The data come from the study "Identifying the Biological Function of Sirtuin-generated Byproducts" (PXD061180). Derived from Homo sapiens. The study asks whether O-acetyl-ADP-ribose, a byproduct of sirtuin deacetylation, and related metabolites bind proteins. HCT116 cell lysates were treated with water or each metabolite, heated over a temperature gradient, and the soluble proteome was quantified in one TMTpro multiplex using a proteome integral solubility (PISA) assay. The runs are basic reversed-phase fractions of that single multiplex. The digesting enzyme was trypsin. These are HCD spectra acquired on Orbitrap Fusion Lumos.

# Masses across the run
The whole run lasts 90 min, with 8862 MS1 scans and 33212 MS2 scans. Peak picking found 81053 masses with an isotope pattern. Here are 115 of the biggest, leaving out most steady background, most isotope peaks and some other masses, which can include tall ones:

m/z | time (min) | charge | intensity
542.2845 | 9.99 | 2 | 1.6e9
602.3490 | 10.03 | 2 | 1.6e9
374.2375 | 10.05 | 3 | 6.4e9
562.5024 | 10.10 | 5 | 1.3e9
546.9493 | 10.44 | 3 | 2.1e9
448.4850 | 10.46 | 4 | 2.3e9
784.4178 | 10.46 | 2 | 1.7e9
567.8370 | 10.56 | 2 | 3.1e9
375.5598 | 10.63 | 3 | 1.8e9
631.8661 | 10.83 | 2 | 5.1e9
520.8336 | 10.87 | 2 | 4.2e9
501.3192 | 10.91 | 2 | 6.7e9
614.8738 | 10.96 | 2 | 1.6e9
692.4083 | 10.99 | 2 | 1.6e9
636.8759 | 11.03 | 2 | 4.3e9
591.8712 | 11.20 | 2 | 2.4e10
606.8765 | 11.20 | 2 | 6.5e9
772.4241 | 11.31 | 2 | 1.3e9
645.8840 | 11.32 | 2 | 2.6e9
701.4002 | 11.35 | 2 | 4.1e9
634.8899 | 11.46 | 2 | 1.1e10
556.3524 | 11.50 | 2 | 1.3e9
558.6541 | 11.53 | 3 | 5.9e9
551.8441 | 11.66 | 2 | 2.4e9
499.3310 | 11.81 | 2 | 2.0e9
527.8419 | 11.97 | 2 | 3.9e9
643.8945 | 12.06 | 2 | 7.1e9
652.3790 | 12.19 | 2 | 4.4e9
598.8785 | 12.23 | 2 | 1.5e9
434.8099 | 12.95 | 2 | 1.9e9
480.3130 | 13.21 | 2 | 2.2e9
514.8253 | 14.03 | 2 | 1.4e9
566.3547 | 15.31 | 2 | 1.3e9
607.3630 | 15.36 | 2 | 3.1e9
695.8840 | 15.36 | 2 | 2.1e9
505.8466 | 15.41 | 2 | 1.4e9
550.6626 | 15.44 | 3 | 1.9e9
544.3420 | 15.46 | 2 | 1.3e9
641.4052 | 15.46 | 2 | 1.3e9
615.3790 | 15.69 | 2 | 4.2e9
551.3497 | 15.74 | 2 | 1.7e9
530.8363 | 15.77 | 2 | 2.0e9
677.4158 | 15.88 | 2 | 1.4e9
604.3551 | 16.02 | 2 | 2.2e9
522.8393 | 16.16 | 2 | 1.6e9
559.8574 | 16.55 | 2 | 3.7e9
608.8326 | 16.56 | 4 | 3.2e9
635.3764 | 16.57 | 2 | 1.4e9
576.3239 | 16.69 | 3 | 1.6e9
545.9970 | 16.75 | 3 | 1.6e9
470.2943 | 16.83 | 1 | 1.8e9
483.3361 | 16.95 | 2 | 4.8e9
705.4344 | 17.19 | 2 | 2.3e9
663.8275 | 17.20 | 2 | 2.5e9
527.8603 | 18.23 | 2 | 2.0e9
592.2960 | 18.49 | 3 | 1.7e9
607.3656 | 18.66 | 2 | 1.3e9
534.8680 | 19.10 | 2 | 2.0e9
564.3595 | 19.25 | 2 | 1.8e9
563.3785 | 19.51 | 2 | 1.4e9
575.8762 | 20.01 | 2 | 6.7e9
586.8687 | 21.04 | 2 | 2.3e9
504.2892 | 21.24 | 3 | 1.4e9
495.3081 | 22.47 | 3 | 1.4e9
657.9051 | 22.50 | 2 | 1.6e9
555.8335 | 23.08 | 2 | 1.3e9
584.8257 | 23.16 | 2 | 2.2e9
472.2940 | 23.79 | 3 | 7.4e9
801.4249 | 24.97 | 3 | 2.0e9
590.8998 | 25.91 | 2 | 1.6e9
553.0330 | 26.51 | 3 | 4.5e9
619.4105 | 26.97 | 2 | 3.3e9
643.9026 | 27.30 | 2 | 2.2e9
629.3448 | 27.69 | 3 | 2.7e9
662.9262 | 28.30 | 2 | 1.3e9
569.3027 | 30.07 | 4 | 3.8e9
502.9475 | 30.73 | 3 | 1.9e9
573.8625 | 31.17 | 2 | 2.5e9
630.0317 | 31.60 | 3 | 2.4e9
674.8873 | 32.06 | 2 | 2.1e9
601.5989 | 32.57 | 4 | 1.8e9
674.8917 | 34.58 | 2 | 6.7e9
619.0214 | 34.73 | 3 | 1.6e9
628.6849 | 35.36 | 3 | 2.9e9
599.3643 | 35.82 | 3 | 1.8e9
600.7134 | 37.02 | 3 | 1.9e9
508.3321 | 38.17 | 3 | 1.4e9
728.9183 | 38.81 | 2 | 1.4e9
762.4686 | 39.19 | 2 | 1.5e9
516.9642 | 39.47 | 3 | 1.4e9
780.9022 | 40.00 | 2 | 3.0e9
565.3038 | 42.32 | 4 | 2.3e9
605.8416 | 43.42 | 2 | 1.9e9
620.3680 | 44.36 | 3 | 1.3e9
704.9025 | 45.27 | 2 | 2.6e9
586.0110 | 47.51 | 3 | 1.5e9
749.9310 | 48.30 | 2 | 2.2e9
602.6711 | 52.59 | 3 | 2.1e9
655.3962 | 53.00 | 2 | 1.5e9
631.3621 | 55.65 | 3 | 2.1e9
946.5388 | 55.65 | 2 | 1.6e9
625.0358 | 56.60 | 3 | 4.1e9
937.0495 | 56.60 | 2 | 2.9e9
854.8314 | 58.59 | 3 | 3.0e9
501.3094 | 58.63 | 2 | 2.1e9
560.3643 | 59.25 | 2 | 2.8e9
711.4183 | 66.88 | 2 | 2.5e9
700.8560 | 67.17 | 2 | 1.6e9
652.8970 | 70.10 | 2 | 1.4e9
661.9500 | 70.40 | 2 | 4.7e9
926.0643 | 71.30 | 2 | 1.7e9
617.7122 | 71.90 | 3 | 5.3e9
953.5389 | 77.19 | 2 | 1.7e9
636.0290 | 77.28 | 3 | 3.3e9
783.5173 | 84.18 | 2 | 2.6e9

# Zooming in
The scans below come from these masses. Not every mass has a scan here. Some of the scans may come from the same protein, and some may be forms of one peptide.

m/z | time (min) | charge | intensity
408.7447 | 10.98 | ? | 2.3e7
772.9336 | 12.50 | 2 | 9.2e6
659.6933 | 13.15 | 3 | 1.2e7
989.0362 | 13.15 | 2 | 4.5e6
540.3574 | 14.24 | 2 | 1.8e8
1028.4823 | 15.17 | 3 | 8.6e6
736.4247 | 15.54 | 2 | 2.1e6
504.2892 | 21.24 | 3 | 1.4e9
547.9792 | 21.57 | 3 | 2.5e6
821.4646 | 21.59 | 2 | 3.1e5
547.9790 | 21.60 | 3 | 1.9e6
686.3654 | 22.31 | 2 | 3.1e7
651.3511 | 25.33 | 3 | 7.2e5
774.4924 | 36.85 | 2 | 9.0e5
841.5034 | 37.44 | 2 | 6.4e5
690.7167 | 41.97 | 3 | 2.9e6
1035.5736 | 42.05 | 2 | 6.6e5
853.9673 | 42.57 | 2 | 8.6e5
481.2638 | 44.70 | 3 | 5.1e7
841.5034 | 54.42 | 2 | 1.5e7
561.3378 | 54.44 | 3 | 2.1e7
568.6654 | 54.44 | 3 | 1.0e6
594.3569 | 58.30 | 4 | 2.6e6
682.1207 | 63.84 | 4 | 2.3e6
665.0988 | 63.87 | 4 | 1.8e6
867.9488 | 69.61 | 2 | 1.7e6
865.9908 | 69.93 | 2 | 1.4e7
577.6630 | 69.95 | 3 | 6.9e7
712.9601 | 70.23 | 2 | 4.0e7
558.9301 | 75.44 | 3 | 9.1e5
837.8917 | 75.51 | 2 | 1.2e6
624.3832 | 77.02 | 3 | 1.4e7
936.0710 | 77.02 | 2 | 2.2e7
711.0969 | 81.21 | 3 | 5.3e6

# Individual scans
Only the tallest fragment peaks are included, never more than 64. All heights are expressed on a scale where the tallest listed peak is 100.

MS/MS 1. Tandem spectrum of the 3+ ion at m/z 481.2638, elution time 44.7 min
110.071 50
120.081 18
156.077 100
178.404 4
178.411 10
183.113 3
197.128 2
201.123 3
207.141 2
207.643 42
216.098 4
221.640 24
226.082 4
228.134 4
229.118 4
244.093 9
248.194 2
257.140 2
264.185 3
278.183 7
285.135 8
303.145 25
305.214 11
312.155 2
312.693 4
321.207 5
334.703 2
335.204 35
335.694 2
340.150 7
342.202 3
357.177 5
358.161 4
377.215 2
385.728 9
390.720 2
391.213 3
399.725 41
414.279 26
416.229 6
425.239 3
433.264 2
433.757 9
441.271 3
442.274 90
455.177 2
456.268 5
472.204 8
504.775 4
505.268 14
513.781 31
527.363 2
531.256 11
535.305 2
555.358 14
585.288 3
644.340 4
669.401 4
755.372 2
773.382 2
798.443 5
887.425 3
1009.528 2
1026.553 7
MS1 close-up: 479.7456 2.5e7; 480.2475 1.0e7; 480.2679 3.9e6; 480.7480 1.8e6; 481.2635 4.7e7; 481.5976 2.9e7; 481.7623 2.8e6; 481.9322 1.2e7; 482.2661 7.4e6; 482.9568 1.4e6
Suggested sequence: [TMTpro]-HLNEIDLFH (prob. 99%)
Source protein: Prostaglandin E synthase 3 (PTGES3, Q15185)
Peak assignments: 156.077 = y1, 303.145 = y2, 416.229 = y3, 531.256 = y4, 644.340 = y5, 773.382 = y6, 887.425 = y7, 442.274 = b1, 221.640 = b1^2, 555.358 = b2, 278.183 = b2^2, 669.401 = b3, 335.204 = b3^2, 798.443 = b4, 399.725 = b4^2, 456.268 = b5^2, 1026.553 = b6, 513.781 = b6^2, 285.135 = y2-H2O, 755.372 = y6-H2O, 390.720 = b4-H2O^2, 391.213 = b4-NH3^2, 1009.528 = b6-NH3, 504.775 = b6-H2O^2, 505.268 = b6-NH3^2, 414.279 = a1, 527.363 = a2, 201.123 = internal-ID-CO, 216.098 = internal-NE-CO, 226.082 = internal-NE-H2O, 228.134 = internal-LN, 229.118 = internal-ID, 244.093 = internal-NE, 340.150 = internal-EID-H2O, 342.202 = internal-IDL, 357.177 = internal-LNE, 358.161 = internal-EID, 472.204 = internal-NEID, 110.071 = Imm-H, 120.081 = Imm-F, 305.214 = whole tag

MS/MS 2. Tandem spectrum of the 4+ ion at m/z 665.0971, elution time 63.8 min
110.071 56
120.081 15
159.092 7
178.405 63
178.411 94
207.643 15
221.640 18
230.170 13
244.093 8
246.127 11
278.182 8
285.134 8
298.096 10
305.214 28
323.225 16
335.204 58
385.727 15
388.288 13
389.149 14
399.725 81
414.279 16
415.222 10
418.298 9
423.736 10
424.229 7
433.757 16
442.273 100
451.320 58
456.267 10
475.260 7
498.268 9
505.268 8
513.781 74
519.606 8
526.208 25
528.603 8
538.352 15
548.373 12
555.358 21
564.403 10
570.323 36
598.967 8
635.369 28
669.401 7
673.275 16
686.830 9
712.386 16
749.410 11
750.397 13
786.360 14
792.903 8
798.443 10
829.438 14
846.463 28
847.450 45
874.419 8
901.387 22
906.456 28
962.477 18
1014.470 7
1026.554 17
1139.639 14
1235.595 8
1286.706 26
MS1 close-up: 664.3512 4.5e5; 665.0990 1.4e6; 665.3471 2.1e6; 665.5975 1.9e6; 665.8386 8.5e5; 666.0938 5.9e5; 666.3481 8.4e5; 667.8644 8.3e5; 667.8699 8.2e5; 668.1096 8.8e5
Relative to scan 1, the neutral mass is about 1215.59 Da heavier. The peaks in common include scan 1's b2^2, b3, b3^2, b4, b4^2, b5^2, b6 and b6^2.
Suggested sequence: [TMTpro]-HLNEIDLFHC[Carbamidomethyl]IDPND[Dehydrated]SK[TMTpro] (prob. 90%)
Source protein: Prostaglandin E synthase 3 (PTGES3, Q15185)
Peak assignments: 451.320 = y1, 538.352 = y2, 635.369 = y3, 749.410 = y4, 846.463 = y5, 423.736 = y5^2, 442.273 = b1, 221.640 = b1^2, 555.358 = b2, 278.182 = b2^2, 669.401 = b3, 335.204 = b3^2, 798.443 = b4, 399.725 = b4^2, 456.267 = b5^2, 1026.554 = b6, 513.781 = b6^2, 1139.639 = b7, 570.323 = b7^2, 1286.706 = b8, 712.386 = b9^2, 475.260 = b9^3, 528.603 = b10^3, 906.456 = b12^2, 829.438 = y5-NH3, 415.222 = y5-NH3^2, 505.268 = b6-NH3^2, 414.279 = a1, 244.093 = internal-NE, 285.134 = internal-FH, 298.096 = internal-HC[Carbamidomethyl], 389.149 = internal-C[Carbamidomethyl]ID, 526.208 = internal-HC[Carbamidomethyl]ID, 110.071 = Imm-H, 120.081 = Imm-F, 305.214 = whole tag

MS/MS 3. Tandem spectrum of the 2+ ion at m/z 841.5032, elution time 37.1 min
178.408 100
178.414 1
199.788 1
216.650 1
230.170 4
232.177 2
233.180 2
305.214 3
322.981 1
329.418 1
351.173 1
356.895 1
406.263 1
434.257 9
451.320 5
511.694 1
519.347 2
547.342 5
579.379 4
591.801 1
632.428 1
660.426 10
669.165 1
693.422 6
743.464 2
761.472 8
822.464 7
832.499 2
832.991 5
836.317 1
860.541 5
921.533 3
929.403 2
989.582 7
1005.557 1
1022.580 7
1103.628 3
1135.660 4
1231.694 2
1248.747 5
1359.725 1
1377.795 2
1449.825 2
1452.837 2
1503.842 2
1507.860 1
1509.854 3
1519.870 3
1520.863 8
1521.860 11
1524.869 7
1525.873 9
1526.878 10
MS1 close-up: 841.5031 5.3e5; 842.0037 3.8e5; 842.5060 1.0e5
Suggested sequence: [TMTpro]-ELLTVENQK[TMTpro] (prob. 99%)
Source protein: CAP-Gly domain-containing linker protein 1 (CLIP1, P30622)
Peak assignments: 451.320 = y1, 579.379 = y2, 693.422 = y3, 822.464 = y4, 921.533 = y5, 1022.580 = y6, 1135.660 = y7, 1248.747 = y8, 434.257 = b1, 547.342 = b2, 660.426 = b3, 761.472 = b4, 860.541 = b5, 989.582 = b6, 1103.628 = b7, 1231.694 = b8, 1005.557 = y6-NH3, 743.464 = b4-H2O, 406.263 = a1, 519.347 = a2, 632.428 = a3, 832.499 = precursor-H2O^2, 832.991 = precursor-NH3^2, 305.214 = whole tag

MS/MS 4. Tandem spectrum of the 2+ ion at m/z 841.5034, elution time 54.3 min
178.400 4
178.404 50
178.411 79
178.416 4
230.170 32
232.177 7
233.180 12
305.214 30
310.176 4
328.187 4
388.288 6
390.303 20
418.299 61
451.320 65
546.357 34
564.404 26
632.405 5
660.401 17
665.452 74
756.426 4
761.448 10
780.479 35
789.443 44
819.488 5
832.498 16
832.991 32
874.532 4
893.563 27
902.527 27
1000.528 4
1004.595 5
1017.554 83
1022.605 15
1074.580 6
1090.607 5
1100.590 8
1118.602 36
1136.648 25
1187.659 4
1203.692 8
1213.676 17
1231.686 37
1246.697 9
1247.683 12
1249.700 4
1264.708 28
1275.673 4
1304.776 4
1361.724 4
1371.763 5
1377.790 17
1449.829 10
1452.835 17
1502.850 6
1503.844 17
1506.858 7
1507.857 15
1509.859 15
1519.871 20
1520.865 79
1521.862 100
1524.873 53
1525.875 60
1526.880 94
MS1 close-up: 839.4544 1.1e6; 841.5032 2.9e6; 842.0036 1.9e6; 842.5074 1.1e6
Suggested sequence: [TMTpro]-LQNELDTLK[TMTpro] (prob. 99%)
Source protein: CAP-Gly domain-containing linker protein 1 (CLIP1, P30622)
Peak assignments: 451.320 = y1, 564.404 = y2, 665.452 = y3, 780.479 = y4, 893.563 = y5, 1022.605 = y6, 1136.648 = y7, 1264.708 = y8, 418.299 = b1, 546.357 = b2, 660.401 = b3, 789.443 = b4, 902.527 = b5, 1017.554 = b6, 1118.602 = b7, 1231.686 = b8, 1004.595 = y6-H2O, 1246.697 = y8-H2O, 1247.683 = y8-NH3, 1000.528 = b6-NH3, 1100.590 = b7-H2O, 1213.676 = b8-H2O, 390.303 = a1, 632.405 = a3, 761.448 = a4, 874.532 = a5, 1090.607 = a7, 1203.692 = a8, 832.498 = precursor-H2O^2, 832.991 = precursor-NH3^2, 305.214 = whole tag

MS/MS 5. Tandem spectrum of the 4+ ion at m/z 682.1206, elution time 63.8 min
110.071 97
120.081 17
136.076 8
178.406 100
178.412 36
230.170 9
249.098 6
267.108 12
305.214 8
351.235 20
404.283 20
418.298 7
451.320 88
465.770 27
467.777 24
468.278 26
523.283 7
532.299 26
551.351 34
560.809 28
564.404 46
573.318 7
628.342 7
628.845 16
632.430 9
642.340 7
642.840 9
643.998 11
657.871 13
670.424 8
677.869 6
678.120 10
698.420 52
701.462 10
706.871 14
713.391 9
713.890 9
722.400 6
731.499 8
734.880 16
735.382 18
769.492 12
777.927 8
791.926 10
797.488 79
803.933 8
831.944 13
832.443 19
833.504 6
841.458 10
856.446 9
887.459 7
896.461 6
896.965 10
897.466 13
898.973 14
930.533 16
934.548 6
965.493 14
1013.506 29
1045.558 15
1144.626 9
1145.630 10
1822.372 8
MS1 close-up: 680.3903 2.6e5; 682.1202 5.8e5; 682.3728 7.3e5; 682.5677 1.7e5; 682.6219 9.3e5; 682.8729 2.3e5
Suggested sequence: [TMTpro]-VFFVHEGYQGLVDGGDHIK[TMTpro] (prob. 99%)
Source protein: ATP-dependent 6-phosphofructokinase, muscle type (PFKM, P08237)
Peak assignments: 451.320 = y1, 564.404 = y2, 701.462 = y3, 351.235 = y3^2, 930.533 = y6, 465.770 = y6^2, 1045.558 = y7, 523.283 = y7^2, 1144.626 = y8, 657.871 = y10^2, 831.944 = y13^2, 896.461 = y14^2, 404.283 = b1, 551.351 = b2, 698.420 = b3, 797.488 = b4, 934.548 = b5, 467.777 = b5^2, 532.299 = b6^2, 560.809 = b7^2, 642.340 = b8^2, 734.880 = b10^2, 713.391 = y11-NH3^2, 887.459 = y14-H2O^2, 832.443 = b12-NH3^2, 670.424 = a3, 769.492 = a4, 677.869 = precursor-NH3^4, 249.098 = internal-HE-H2O, 267.108 = internal-HE, 110.071 = Imm-H, 120.081 = Imm-F, 136.076 = Imm-Y, 305.214 = whole tag, 468.278 = b5^2 13C, 642.840 = b8^2 13C, 678.120 = precursor-NH3^4 13C, 713.890 = y11-NH3^2 13C, 735.382 = b10^2 13C, 896.965 = y14^2 13C, 897.466 = y14^2 13C2, 1145.630 = y8 13C

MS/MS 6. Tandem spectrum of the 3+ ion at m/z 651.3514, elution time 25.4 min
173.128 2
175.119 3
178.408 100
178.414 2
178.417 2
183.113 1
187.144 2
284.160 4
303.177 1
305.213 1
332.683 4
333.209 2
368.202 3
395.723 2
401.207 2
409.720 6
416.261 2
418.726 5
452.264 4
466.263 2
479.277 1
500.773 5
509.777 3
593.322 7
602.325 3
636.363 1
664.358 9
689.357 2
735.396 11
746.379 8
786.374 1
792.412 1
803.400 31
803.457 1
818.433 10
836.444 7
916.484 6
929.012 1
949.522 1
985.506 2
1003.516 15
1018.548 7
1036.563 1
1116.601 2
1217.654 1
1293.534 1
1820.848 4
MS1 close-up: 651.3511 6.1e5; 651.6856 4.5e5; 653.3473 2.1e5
Suggested sequence: [TMTpro]-SSNAATISIGGSGELQR (prob. 99%)
Source protein: Tumor protein p73 (TP73, O15350)
Peak assignments: 175.119 = y1, 303.177 = y2, 416.261 = y3, 602.325 = y5, 689.357 = y6, 746.379 = y7, 803.400 = y8, 916.484 = y9, 1003.516 = y10, 1116.601 = y11, 1217.654 = y12, 479.277 = b2, 593.322 = b3, 664.358 = b4, 735.396 = b5, 836.444 = b6, 949.522 = b7, 1036.563 = b8, 786.374 = y8-NH3, 985.506 = y10-H2O, 818.433 = b6-H2O, 1018.548 = b8-H2O, 636.363 = a4, 305.213 = whole tag

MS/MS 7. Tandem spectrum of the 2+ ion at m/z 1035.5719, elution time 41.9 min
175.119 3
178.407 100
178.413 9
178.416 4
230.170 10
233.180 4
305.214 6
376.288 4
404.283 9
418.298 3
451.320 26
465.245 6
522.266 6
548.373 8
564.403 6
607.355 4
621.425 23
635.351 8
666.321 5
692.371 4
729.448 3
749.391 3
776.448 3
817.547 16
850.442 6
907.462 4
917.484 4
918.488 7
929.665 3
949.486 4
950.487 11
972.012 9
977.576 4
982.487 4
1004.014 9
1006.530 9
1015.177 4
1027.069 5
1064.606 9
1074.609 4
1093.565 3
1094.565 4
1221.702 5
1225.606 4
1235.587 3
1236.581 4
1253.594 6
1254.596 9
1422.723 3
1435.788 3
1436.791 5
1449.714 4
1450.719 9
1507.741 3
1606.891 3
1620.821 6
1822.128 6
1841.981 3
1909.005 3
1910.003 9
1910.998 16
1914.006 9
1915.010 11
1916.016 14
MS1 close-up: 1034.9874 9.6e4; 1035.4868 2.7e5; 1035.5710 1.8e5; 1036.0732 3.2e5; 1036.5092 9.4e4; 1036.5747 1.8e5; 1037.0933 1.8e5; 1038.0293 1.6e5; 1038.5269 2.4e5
Suggested sequence: [TMTpro]-C[Carbamidomethyl]GLGGTGVSC[Carbamidomethyl]PVGIK[TMTpro] (prob. 99%)
Source protein: Mitochondrial peptide methionine sulfoxide reductase (MSRA, Q9UJ68)
Peak assignments: 451.320 = y1, 564.403 = y2, 621.425 = y3, 817.547 = y5, 977.576 = y6, 1064.606 = y7, 1435.788 = y12, 465.245 = b1, 522.266 = b2, 635.351 = b3, 692.371 = b4, 749.391 = b5, 850.442 = b6, 907.462 = b7, 1006.530 = b8, 1093.565 = b9, 1253.594 = b10, 1449.714 = b12, 1235.587 = b10-H2O, 607.355 = a3, 1225.606 = a10, 305.214 = whole tag, 1236.581 = b10-H2O 13C, 1254.596 = b10 13C

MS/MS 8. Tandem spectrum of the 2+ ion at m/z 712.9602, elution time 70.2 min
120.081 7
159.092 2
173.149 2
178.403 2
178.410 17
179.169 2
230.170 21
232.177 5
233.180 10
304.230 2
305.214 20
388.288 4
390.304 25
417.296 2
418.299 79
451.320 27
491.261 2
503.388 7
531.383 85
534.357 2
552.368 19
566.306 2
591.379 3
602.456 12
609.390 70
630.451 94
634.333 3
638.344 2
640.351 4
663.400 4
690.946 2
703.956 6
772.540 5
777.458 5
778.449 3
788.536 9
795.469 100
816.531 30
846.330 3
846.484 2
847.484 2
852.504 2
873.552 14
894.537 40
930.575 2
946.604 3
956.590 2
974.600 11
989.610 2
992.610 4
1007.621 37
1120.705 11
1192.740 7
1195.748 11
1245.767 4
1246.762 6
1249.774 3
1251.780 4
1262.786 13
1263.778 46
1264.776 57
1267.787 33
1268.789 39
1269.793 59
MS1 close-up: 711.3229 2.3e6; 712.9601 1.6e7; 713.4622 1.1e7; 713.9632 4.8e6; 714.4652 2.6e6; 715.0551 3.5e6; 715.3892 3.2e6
Suggested sequence: [TMTpro]-LLVWGTK[TMTpro] (prob. 99%)
Source protein: Interleukin-27 receptor subunit alpha (IL27RA, Q6UWB1)
Peak assignments: 451.320 = y1, 552.368 = y2, 609.390 = y3, 795.469 = y4, 894.537 = y5, 1007.621 = y6, 418.299 = b1, 531.383 = b2, 630.451 = b3, 816.531 = b4, 873.552 = b5, 974.600 = b6, 534.357 = y2-H2O, 591.379 = y3-H2O, 777.458 = y4-H2O, 778.449 = y4-NH3, 989.610 = y6-H2O, 956.590 = b6-H2O, 390.304 = a1, 503.388 = a2, 602.456 = a3, 788.536 = a4, 946.604 = a6, 703.956 = precursor-H2O^2, 159.092 = Imm-W, 305.214 = whole tag

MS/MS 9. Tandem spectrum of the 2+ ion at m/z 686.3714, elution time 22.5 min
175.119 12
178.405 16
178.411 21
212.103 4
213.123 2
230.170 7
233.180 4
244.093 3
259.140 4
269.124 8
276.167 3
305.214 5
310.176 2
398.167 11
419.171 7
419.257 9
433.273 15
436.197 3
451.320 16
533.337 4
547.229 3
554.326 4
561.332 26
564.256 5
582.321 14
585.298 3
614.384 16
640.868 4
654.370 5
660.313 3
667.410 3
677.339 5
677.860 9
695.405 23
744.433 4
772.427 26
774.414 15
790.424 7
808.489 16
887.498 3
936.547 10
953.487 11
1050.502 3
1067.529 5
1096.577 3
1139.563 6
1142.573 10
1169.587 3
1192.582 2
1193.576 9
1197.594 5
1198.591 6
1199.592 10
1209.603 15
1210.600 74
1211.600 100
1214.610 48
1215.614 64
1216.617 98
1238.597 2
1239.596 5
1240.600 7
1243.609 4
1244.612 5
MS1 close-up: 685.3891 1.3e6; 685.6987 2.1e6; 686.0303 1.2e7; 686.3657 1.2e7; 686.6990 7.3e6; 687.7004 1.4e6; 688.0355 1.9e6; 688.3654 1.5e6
Suggested sequence: [TMTpro]-NYLLQC[Carbamidomethyl]TR (prob. 99%)
Source protein: Vacuolar protein sorting-associated protein 35 (VPS35, Q96QK1)
Peak assignments: 175.119 = y1, 276.167 = y2, 436.197 = y3, 564.256 = y4, 677.339 = y5, 790.424 = y6, 953.487 = y7, 419.257 = b1, 582.321 = b2, 695.405 = b3, 808.489 = b4, 936.547 = b5, 1096.577 = b6, 259.140 = y2-NH3, 419.171 = y3-NH3, 547.229 = y4-NH3, 660.313 = y5-NH3, 554.326 = a2, 667.410 = a3, 677.860 = precursor-NH3^2, 305.214 = whole tag

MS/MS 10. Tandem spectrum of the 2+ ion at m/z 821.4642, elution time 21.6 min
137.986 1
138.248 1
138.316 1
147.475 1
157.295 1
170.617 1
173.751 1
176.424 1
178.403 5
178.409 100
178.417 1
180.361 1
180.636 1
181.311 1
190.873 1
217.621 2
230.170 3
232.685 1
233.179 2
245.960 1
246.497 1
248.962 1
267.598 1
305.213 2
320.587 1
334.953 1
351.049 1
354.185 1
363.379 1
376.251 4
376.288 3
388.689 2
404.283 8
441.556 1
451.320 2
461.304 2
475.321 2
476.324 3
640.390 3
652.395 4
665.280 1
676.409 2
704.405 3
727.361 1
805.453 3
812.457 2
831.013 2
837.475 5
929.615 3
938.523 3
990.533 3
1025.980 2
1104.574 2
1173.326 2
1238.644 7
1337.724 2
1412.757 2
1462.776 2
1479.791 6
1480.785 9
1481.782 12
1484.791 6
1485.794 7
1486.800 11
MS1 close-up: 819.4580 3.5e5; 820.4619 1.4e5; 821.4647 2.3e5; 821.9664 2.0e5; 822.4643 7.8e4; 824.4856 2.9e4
Suggested sequence: [TMTpro]-VGGWTGQGGSK[TMTpro] (prob. 99%)
Source protein: ATP-dependent 6-phosphofructokinase, muscle type (PFKM, P08237)
Peak assignments: 451.320 = y1, 652.395 = y4, 837.475 = y6, 938.523 = y7, 1238.644 = y10, 404.283 = b1, 461.304 = b2, 704.405 = b4, 805.453 = b5, 990.533 = b7, 1104.574 = b9, 376.288 = a1, 676.409 = a4, 812.457 = precursor-H2O^2, 305.213 = whole tag

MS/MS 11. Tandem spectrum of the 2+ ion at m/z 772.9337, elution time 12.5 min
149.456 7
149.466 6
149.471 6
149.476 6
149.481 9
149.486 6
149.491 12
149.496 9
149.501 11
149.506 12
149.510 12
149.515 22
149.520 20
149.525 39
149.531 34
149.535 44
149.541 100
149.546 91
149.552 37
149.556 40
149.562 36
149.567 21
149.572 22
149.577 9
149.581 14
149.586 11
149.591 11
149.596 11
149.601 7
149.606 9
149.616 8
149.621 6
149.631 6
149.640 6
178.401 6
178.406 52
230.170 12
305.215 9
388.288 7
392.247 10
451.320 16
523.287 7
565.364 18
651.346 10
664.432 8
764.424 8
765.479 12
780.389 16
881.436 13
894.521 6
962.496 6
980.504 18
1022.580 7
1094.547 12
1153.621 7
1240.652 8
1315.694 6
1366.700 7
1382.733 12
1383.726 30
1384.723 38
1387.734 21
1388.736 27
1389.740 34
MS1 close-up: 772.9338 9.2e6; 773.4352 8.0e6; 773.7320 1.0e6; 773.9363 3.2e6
Suggested sequence: [TMTpro]-SMQETVNK[TMTpro] (prob. 99%)
Source protein: CAP-Gly domain-containing linker protein 1 (CLIP1, P30622)
Peak assignments: 451.320 = y1, 565.364 = y2, 664.432 = y3, 765.479 = y4, 894.521 = y5, 1022.580 = y6, 1153.621 = y7, 392.247 = b1, 523.287 = b2, 651.346 = b3, 780.389 = b4, 881.436 = b5, 980.504 = b6, 1094.547 = b7, 962.496 = b6-H2O, 764.424 = precursor-NH3^2, 305.215 = whole tag

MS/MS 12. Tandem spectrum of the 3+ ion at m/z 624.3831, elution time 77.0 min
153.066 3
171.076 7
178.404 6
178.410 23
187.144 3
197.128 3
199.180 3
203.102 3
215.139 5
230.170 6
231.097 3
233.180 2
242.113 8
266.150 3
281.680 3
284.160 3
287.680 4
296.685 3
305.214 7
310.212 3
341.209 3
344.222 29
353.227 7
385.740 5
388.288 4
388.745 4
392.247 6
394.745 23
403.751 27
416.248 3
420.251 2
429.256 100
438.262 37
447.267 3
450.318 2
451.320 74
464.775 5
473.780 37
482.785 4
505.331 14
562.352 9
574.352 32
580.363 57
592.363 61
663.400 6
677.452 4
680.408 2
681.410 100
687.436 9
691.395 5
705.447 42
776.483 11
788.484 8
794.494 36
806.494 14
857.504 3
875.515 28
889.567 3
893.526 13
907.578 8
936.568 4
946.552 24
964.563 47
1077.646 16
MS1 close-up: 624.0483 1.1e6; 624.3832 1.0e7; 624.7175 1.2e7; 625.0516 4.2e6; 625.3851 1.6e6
Suggested sequence: [TMTpro]-SISITSALLTEK[TMTpro] (prob. 99%)
Source protein: CAP-Gly domain-containing linker protein 1 (CLIP1, P30622)
Peak assignments: 451.320 = y1, 580.363 = y2, 681.410 = y3, 341.209 = y3^2, 794.494 = y4, 907.578 = y5, 392.247 = b1, 505.331 = b2, 592.363 = b3, 705.447 = b4, 806.494 = b5, 893.526 = b6, 964.563 = b7, 1077.646 = b8, 562.352 = y2-H2O, 281.680 = y2-H2O^2, 663.400 = y3-H2O, 776.483 = y4-H2O, 388.745 = y4-H2O^2, 889.567 = y5-H2O, 574.352 = b3-H2O, 687.436 = b4-H2O, 788.484 = b5-H2O, 875.515 = b6-H2O, 946.552 = b7-H2O, 677.452 = a4, 936.568 = a7, 187.144 = internal-IT-CO, 197.128 = internal-IT-H2O, 203.102 = internal-TE-CO, 215.139 = internal-IT, 231.097 = internal-TE, 305.214 = whole tag

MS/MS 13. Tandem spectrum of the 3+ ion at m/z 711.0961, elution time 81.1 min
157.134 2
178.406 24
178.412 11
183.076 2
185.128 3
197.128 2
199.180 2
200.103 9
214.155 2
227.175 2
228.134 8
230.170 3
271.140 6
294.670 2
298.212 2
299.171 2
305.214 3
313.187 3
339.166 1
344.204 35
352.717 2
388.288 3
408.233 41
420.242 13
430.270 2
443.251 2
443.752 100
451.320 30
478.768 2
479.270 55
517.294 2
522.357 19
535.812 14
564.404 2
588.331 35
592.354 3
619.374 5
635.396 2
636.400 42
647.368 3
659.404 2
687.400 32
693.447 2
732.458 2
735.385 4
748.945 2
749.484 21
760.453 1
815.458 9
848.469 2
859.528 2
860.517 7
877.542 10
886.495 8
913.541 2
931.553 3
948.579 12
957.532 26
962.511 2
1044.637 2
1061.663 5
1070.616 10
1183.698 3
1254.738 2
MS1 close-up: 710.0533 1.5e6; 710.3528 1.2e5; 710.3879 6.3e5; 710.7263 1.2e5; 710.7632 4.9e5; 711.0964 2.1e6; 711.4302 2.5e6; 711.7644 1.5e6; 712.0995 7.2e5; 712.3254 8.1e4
Suggested sequence: [TMTpro]-DPAVQAAILAQLNAK[TMTpro] (prob. 99%)
Source protein: RNA polymerase-associated protein RTF1 homolog (RTF1, Q92541)
Peak assignments: 451.320 = y1, 522.357 = y2, 636.400 = y3, 749.484 = y4, 877.542 = y5, 948.579 = y6, 1061.663 = y7, 420.242 = b1, 517.294 = b2, 588.331 = b3, 687.400 = b4, 815.458 = b5, 886.495 = b6, 957.532 = b7, 1070.616 = b8, 1183.698 = b9, 1254.738 = b10, 619.374 = y3-NH3, 732.458 = y4-NH3, 860.517 = y5-NH3, 931.553 = y6-NH3, 1044.637 = y7-NH3, 659.404 = a4, 157.134 = internal-AI-CO, 185.128 = internal-AI, 199.180 = internal-IL-CO, 200.103 = internal-QA, 227.175 = internal-IL, 228.134 = internal-VQ, 271.140 = internal-QAA, 298.212 = internal-AIL, 299.171 = internal-AVQ, 313.187 = internal-LAQ, 305.214 = whole tag

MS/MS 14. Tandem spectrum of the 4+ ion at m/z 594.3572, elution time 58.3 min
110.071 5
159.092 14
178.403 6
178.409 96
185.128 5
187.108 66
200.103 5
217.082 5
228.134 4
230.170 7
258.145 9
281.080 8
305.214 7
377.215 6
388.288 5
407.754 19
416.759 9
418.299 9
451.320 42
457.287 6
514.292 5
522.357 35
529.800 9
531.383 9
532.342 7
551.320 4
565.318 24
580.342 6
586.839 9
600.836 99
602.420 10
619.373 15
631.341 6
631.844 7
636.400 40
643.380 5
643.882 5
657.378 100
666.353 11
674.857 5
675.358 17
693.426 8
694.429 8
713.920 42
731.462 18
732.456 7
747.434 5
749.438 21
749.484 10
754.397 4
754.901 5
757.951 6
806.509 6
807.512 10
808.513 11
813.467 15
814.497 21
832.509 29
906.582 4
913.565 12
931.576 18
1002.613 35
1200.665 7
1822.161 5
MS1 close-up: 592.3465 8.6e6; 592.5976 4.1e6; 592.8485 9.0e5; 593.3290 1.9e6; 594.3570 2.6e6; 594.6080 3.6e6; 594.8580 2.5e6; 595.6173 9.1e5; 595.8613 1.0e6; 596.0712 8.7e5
Compared with scan 13, the neutral mass is about 243.13 Da heavier. Recurring here: scan 13's y1, y2, y3 and y4. Moved by the same mass: that scan's b7 to 1200.665 (b9 here).
Suggested sequence: [TMTpro]-SRDPAVQAAILAQLNAK[TMTpro] (prob. 99%)
Source protein: RNA polymerase-associated protein RTF1 homolog (RTF1, Q92541)
Peak assignments: 451.320 = y1, 522.357 = y2, 636.400 = y3, 749.484 = y4, 529.800 = b7^2, 565.318 = b8^2, 1200.665 = b9, 600.836 = b9^2, 657.378 = b10^2, 713.920 = b11^2, 749.438 = b12^2, 813.467 = b13^2, 619.373 = y3-NH3, 732.456 = y4-NH3, 185.128 = internal-AI, 200.103 = internal-QA, 228.134 = internal-VQ, 305.214 = whole tag

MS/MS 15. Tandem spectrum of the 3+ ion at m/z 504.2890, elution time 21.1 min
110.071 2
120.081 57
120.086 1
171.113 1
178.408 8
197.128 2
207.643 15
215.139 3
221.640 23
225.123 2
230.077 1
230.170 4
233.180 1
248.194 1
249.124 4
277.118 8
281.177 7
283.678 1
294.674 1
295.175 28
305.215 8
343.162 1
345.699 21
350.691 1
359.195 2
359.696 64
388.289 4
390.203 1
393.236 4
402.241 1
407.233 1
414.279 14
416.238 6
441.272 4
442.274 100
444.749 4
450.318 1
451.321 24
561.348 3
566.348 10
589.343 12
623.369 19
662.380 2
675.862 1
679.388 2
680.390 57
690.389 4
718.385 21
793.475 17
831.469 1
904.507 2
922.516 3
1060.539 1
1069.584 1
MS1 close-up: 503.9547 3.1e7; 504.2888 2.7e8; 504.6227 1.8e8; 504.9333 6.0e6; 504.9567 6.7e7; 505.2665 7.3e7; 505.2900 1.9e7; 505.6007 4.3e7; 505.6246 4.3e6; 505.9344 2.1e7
Suggested sequence: [TMTpro]-HFELGGDK[TMTpro] (prob. 99%)
Source protein: Large ribosomal subunit protein eL42 (RPL36A, P83881) (or a close relative)
Peak assignments: 451.321 = y1, 566.348 = y2, 283.678 = y2^2, 623.369 = y3, 680.390 = y4, 793.475 = y5, 922.516 = y6, 1069.584 = y7, 442.274 = b1, 221.640 = b1^2, 589.343 = b2, 295.175 = b2^2, 718.385 = b3, 359.696 = b3^2, 831.469 = b4, 416.238 = b4^2, 444.749 = b5^2, 1060.539 = b7, 662.380 = y4-H2O, 904.507 = y6-H2O, 350.691 = b3-H2O^2, 407.233 = b4-H2O^2, 414.279 = a1, 561.348 = a2, 690.389 = a3, 171.113 = internal-LG, 230.077 = internal-GGD, 249.124 = internal-FE-CO, 277.118 = internal-FE, 343.162 = internal-LGGD, 390.203 = internal-FEL, 110.071 = Imm-H, 120.081 = Imm-F, 305.215 = whole tag

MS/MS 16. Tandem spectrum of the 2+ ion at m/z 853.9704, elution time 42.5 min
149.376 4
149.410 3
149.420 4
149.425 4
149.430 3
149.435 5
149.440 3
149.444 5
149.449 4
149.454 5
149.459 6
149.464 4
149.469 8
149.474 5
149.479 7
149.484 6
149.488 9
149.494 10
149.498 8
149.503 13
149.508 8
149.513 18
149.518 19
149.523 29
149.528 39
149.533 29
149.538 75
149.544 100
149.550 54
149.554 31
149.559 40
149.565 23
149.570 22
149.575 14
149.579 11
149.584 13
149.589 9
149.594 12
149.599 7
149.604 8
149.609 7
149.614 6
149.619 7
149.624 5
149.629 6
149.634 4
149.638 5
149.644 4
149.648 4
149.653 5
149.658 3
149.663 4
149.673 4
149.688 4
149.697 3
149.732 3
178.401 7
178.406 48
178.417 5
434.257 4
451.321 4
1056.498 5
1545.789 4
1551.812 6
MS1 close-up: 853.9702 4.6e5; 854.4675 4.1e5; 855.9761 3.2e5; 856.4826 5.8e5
Suggested sequence: [TMTpro]-EYC[Carbamidomethyl]IADLSK[TMTpro] (prob. 90%)
Source protein: Protein FRA10AC1 (FRA10AC1, Q70Z53)
Peak assignments: 451.321 = y1, 434.257 = b1, 1056.498 = b6

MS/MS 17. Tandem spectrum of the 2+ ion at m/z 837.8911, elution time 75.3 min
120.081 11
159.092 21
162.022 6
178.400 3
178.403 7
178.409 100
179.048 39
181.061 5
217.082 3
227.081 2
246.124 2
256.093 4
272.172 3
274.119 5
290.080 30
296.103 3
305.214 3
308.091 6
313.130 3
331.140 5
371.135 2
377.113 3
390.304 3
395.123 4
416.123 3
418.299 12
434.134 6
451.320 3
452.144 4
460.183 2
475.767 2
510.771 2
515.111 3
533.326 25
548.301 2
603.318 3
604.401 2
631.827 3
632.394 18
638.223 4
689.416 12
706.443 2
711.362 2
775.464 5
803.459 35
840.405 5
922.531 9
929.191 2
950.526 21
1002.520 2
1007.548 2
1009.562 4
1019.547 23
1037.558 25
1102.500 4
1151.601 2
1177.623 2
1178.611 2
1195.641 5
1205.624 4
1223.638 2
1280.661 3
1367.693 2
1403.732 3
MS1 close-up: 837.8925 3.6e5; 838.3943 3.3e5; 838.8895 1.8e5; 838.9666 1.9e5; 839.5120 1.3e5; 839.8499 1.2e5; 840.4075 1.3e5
Suggested sequence: [TMTpro]-LDVGNFSWGSEC[Carbamidomethyl] (prob. 99%)
Source protein: Small ribosomal subunit protein eS8 (RPS8, P62241)
Peak assignments: 179.048 = y1, 308.091 = y2, 395.123 = y3, 452.144 = y4, 638.223 = y5, 418.299 = b1, 533.326 = b2, 632.394 = b3, 689.416 = b4, 803.459 = b5, 950.526 = b6, 1037.558 = b7, 1223.638 = b8, 1280.661 = b9, 1367.693 = b10, 290.080 = y2-H2O, 377.113 = y3-H2O, 434.134 = y4-H2O, 1019.547 = b7-H2O, 1205.624 = b8-H2O, 390.304 = a1, 604.401 = a3, 775.464 = a5, 922.531 = a6, 1009.562 = a7, 1195.641 = a8, 217.082 = internal-SE, 246.124 = internal-SW-CO, 274.119 = internal-SW, 313.130 = internal-SWG-H2O, 331.140 = internal-SWG, 460.183 = internal-WGSE, 120.081 = Imm-F, 159.092 = Imm-W, 305.214 = whole tag

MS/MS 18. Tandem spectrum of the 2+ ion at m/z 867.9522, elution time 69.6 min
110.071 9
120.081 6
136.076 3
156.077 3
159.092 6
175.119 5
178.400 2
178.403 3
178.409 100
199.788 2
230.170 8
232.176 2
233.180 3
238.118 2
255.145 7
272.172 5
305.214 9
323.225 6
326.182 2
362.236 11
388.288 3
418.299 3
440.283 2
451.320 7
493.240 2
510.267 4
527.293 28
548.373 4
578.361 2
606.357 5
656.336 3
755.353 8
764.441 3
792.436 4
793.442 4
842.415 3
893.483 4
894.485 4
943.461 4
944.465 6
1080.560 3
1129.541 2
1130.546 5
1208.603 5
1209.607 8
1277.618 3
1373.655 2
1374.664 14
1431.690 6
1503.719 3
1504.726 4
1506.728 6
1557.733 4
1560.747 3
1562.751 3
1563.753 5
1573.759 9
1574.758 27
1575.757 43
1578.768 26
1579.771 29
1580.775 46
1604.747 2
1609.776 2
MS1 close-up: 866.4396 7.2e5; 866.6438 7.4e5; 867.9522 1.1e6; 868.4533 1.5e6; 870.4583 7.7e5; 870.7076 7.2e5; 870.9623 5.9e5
Suggested sequence: [TMTpro]-GPFWTWEPSAPR (prob. 99%)
Source protein: Protein THEMIS2 (THEMIS2, Q5TEJ8)
Peak assignments: 175.119 = y1, 272.172 = y2, 527.293 = y5, 656.336 = y6, 842.415 = y7, 943.461 = y8, 1129.541 = y9, 1373.655 = y11, 362.236 = b1, 606.357 = b3, 792.436 = b4, 893.483 = b5, 1208.603 = b7, 255.145 = y2-NH3, 326.182 = y3-NH3, 510.267 = y5-NH3, 578.361 = a3, 764.441 = a4, 120.081 = Imm-F, 159.092 = Imm-W, 305.214 = whole tag, 793.442 = b4 13C, 894.485 = b5 13C

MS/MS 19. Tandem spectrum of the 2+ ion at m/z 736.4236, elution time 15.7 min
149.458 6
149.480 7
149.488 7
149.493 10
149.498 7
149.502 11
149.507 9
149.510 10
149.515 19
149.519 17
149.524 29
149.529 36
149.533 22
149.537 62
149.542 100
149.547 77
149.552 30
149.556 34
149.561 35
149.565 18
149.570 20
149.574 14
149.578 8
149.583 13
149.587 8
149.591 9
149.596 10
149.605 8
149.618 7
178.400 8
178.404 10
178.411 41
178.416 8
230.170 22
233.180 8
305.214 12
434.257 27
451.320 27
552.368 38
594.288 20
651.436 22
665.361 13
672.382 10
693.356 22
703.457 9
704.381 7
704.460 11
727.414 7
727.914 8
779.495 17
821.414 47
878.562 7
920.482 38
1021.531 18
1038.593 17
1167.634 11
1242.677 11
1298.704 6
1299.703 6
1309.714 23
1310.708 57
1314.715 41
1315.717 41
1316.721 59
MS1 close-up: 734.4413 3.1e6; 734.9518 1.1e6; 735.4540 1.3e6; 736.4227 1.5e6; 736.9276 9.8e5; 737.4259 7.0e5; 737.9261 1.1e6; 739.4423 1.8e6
Suggested sequence: [TMTpro]-EC[Carbamidomethyl]VQVTK[TMTpro] (prob. 99%)
Source protein: ATP-dependent 6-phosphofructokinase, muscle type (PFKM, P08237)
Peak assignments: 451.320 = y1, 552.368 = y2, 651.436 = y3, 779.495 = y4, 878.562 = y5, 1038.593 = y6, 434.257 = b1, 594.288 = b2, 693.356 = b3, 821.414 = b4, 920.482 = b5, 1021.531 = b6, 665.361 = a3, 727.414 = precursor-H2O^2, 727.914 = precursor-NH3^2, 305.214 = whole tag

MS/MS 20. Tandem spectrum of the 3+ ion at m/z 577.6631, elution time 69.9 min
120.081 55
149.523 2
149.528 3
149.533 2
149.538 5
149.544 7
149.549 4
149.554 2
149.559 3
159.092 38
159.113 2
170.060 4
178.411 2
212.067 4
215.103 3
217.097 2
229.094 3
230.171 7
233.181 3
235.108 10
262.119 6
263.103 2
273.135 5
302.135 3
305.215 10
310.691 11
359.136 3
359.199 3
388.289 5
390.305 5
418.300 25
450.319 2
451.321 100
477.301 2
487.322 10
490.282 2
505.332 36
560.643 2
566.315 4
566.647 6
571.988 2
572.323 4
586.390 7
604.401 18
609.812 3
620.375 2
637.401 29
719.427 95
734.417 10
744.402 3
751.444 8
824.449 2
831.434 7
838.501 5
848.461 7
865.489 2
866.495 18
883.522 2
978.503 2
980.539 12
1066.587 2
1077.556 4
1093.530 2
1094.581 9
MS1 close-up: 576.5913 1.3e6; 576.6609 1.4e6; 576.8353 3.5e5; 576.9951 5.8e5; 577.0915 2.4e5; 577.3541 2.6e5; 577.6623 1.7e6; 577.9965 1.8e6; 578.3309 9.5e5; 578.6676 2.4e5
Suggested sequence: [TMTpro]-LSVDFNNWK[TMTpro] (prob. 99%)
Source protein: Prostaglandin E synthase 3 (PTGES3, Q15185)
Peak assignments: 451.321 = y1, 637.401 = y2, 751.444 = y3, 865.489 = y4, 418.300 = b1, 505.332 = b2, 604.401 = b3, 719.427 = b4, 866.495 = b5, 980.539 = b6, 1094.581 = b7, 620.375 = y2-NH3, 310.691 = y2-NH3^2, 734.417 = y3-NH3, 848.461 = y4-NH3, 487.322 = b2-H2O, 586.390 = b3-H2O, 1077.556 = b7-NH3, 390.305 = a1, 838.501 = a5, 1066.587 = a7, 571.988 = precursor-NH3^3, 215.103 = internal-VD, 229.094 = internal-NN, 235.108 = internal-DF-CO, 262.119 = internal-FN, 263.103 = internal-DF, 302.135 = internal-SVD, 120.081 = Imm-F, 159.092 = Imm-W, 305.215 = whole tag, 572.323 = precursor-NH3^3 13C

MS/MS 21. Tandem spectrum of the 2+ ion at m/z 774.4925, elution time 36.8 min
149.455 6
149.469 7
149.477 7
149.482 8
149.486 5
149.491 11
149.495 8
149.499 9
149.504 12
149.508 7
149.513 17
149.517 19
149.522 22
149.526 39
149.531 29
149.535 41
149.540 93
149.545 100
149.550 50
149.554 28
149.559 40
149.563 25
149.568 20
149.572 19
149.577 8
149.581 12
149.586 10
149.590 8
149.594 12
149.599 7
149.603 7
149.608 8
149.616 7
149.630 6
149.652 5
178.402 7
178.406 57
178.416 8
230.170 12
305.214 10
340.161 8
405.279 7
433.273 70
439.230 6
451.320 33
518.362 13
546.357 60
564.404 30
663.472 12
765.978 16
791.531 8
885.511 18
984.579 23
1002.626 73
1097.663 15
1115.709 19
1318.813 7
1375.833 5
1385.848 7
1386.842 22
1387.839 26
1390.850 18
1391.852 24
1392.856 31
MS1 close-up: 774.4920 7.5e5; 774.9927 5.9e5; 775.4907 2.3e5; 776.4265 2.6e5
Suggested sequence: [TMTpro]-QLPNQVLK[TMTpro] (prob. 99%)
Source protein: EH domain-containing protein 4 (EHD4, Q9H223)
Peak assignments: 451.320 = y1, 564.404 = y2, 663.472 = y3, 791.531 = y4, 1002.626 = y6, 1115.709 = y7, 433.273 = b1, 546.357 = b2, 885.511 = b5, 984.579 = b6, 1097.663 = b7, 405.279 = a1, 518.362 = a2, 765.978 = precursor-NH3^2, 340.161 = internal-PNQ, 439.230 = internal-PNQV, 305.214 = whole tag

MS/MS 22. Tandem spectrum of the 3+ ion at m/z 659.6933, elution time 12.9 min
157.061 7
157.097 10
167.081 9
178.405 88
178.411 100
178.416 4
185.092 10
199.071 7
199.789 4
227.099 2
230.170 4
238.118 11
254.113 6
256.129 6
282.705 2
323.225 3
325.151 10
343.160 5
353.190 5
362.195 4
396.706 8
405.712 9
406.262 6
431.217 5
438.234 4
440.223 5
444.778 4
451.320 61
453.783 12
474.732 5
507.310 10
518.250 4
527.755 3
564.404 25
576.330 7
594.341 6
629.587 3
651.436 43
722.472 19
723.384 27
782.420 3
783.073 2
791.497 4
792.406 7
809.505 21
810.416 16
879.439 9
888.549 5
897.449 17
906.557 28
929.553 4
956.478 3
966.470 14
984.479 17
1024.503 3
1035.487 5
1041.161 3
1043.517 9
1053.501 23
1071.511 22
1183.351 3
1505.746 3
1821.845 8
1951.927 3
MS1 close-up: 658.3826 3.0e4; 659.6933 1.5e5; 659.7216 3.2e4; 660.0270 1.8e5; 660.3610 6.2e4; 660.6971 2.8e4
Suggested sequence: [TMTpro]-TTSESSSSPSASLK[TMTpro] (prob. 99%)
Source protein: Integrator complex subunit 12 (INTS12, Q96CB8)
Peak assignments: 451.320 = y1, 564.404 = y2, 282.705 = y2^2, 651.436 = y3, 722.472 = y4, 809.505 = y5, 906.557 = y6, 453.783 = y6^2, 406.262 = b1, 507.310 = b2, 594.341 = b3, 723.384 = b4, 810.416 = b5, 897.449 = b6, 984.479 = b7, 1071.511 = b8, 791.497 = y5-H2O, 888.549 = y6-H2O, 444.778 = y6-H2O^2, 576.330 = b3-H2O, 792.406 = b5-H2O, 879.439 = b6-H2O, 966.470 = b7-H2O, 1053.501 = b8-H2O, 782.420 = a5, 1043.517 = a8, 157.097 = internal-SP-CO, 167.081 = internal-SP-H2O, 185.092 = internal-SP, 238.118 = internal-PSA-H2O, 256.129 = internal-PSA, 343.160 = internal-SPSA

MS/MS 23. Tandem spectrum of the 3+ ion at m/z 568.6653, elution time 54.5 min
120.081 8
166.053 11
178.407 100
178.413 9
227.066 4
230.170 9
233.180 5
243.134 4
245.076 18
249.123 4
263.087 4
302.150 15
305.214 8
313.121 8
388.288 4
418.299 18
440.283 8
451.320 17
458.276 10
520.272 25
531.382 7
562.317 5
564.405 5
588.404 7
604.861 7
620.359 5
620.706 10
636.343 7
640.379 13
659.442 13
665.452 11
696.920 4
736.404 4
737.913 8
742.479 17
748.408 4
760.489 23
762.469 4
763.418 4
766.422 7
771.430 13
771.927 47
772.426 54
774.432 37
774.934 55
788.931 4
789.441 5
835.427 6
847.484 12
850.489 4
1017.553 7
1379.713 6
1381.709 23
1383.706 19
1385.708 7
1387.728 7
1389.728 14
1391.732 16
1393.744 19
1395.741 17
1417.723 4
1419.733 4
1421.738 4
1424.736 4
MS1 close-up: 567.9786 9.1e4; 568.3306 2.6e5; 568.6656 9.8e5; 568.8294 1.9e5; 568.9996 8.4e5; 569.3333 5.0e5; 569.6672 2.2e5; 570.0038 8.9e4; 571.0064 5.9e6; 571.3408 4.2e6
Compared with scan 4, this peptide measures about 21.98 Da heavier. Recurring here: that scan's b1, b4, y1, y2 and y3.
Suggested sequence: [TMTpro]-LQNELDTLK[TMTpro] and a sodium ion in place of a proton (+21.982 Da), position not fixed by the fragments (prob. 60%); or something else (prob. 40%)
Source protein: CAP-Gly domain-containing linker protein 1 (CLIP1, P30622), if the peptide is right
Peak assignments: 451.320 = y1, 564.405 = y2, 665.452 = y3, 458.276 = y5^2, 418.299 = b1, 789.441 = b4, 771.430 = b4-H2O, 305.214 = whole tag

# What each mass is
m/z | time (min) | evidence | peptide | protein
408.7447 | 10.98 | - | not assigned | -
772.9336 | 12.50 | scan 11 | [TMTpro]-SMQETVNK[TMTpro] | CLIP1
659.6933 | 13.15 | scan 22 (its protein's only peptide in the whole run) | [TMTpro]-TTSESSSSPSASLK[TMTpro] | INTS12 (rests on one peptide)
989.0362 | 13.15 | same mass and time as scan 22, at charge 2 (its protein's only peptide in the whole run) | [TMTpro]-TTSESSSSPSASLK[TMTpro] | INTS12 (rests on one peptide)
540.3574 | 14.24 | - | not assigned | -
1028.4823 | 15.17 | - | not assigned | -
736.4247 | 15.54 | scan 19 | [TMTpro]-EC[Carbamidomethyl]VQVTK[TMTpro] | PFKM
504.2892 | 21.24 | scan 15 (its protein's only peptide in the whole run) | [TMTpro]-HFELGGDK[TMTpro] | RPL36A (or a close relative) (rests on one peptide)
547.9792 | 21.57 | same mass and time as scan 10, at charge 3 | [TMTpro]-VGGWTGQGGSK[TMTpro] | PFKM
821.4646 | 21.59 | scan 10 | [TMTpro]-VGGWTGQGGSK[TMTpro] | PFKM
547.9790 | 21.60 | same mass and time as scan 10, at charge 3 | [TMTpro]-VGGWTGQGGSK[TMTpro] | PFKM
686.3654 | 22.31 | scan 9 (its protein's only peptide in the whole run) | [TMTpro]-NYLLQC[Carbamidomethyl]TR | VPS35 (rests on one peptide)
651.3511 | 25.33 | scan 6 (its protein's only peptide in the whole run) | [TMTpro]-SSNAATISIGGSGELQR | TP73 (rests on one peptide)
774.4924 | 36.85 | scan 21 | [TMTpro]-QLPNQVLK[TMTpro] | EHD4
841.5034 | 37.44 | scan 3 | [TMTpro]-ELLTVENQK[TMTpro] | CLIP1
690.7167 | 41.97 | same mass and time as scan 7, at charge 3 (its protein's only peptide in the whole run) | [TMTpro]-C[Carbamidomethyl]GLGGTGVSC[Carbamidomethyl]PVGIK[TMTpro] | MSRA (rests on one peptide)
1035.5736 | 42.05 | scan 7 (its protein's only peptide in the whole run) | [TMTpro]-C[Carbamidomethyl]GLGGTGVSC[Carbamidomethyl]PVGIK[TMTpro] | MSRA (rests on one peptide)
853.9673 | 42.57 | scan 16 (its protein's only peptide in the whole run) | [TMTpro]-EYC[Carbamidomethyl]IADLSK[TMTpro] | FRA10AC1 (rests on one peptide)
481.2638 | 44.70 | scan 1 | [TMTpro]-HLNEIDLFH | PTGES3
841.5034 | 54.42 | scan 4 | [TMTpro]-LQNELDTLK[TMTpro] | CLIP1
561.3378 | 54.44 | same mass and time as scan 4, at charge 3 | [TMTpro]-LQNELDTLK[TMTpro] | CLIP1
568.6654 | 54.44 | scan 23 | [TMTpro]-LQNELDTLK[TMTpro] and a sodium ion in place of a proton (+21.982 Da), position not fixed by the fragments (uncertain) | CLIP1, if the peptide is right
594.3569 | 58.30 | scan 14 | [TMTpro]-SRDPAVQAAILAQLNAK[TMTpro] | RTF1
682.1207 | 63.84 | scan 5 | [TMTpro]-VFFVHEGYQGLVDGGDHIK[TMTpro] | PFKM
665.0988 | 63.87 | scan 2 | [TMTpro]-HLNEIDLFHC[Carbamidomethyl]IDPND[Dehydrated]SK[TMTpro] | PTGES3
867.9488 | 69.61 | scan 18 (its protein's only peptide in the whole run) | [TMTpro]-GPFWTWEPSAPR | THEMIS2 (rests on one peptide)
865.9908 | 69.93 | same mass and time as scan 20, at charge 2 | [TMTpro]-LSVDFNNWK[TMTpro] | PTGES3
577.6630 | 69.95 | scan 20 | [TMTpro]-LSVDFNNWK[TMTpro] | PTGES3
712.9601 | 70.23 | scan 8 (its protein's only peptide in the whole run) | [TMTpro]-LLVWGTK[TMTpro] | IL27RA (rests on one peptide)
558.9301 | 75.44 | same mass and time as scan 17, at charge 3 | [TMTpro]-LDVGNFSWGSEC[Carbamidomethyl] | RPS8
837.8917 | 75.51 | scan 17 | [TMTpro]-LDVGNFSWGSEC[Carbamidomethyl] | RPS8
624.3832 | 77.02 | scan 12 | [TMTpro]-SISITSALLTEK[TMTpro] | CLIP1
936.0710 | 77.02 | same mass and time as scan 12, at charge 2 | [TMTpro]-SISITSALLTEK[TMTpro] | CLIP1
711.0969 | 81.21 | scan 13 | [TMTpro]-DPAVQAAILAQLNAK[TMTpro] | RTF1

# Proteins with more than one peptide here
- Scans 1, 2 and 20: 3 peptides of Prostaglandin E synthase 3 (PTGES3, Q15185). These scans cover residues 49-65 and 99-107 of its 160 residues.
- Scans 3, 4, 11 and 12: 4 peptides of CAP-Gly domain-containing linker protein 1 (CLIP1, P30622). These scans cover residues 873-880, 1119-1127, 1142-1150 and 1234-1245 of its 1438 residues. Scan 23 may belong here too.
- Scans 5, 10 and 19: 3 peptides of ATP-dependent 6-phosphofructokinase, muscle type (PFKM, P08237). These scans cover residues 48-66, 350-356 and 456-466 of its 780 residues.
- Scans 13 and 14: 2 peptides of RNA polymerase-associated protein RTF1 homolog (RTF1, Q92541). These scans cover residues 607-623 of its 710 residues.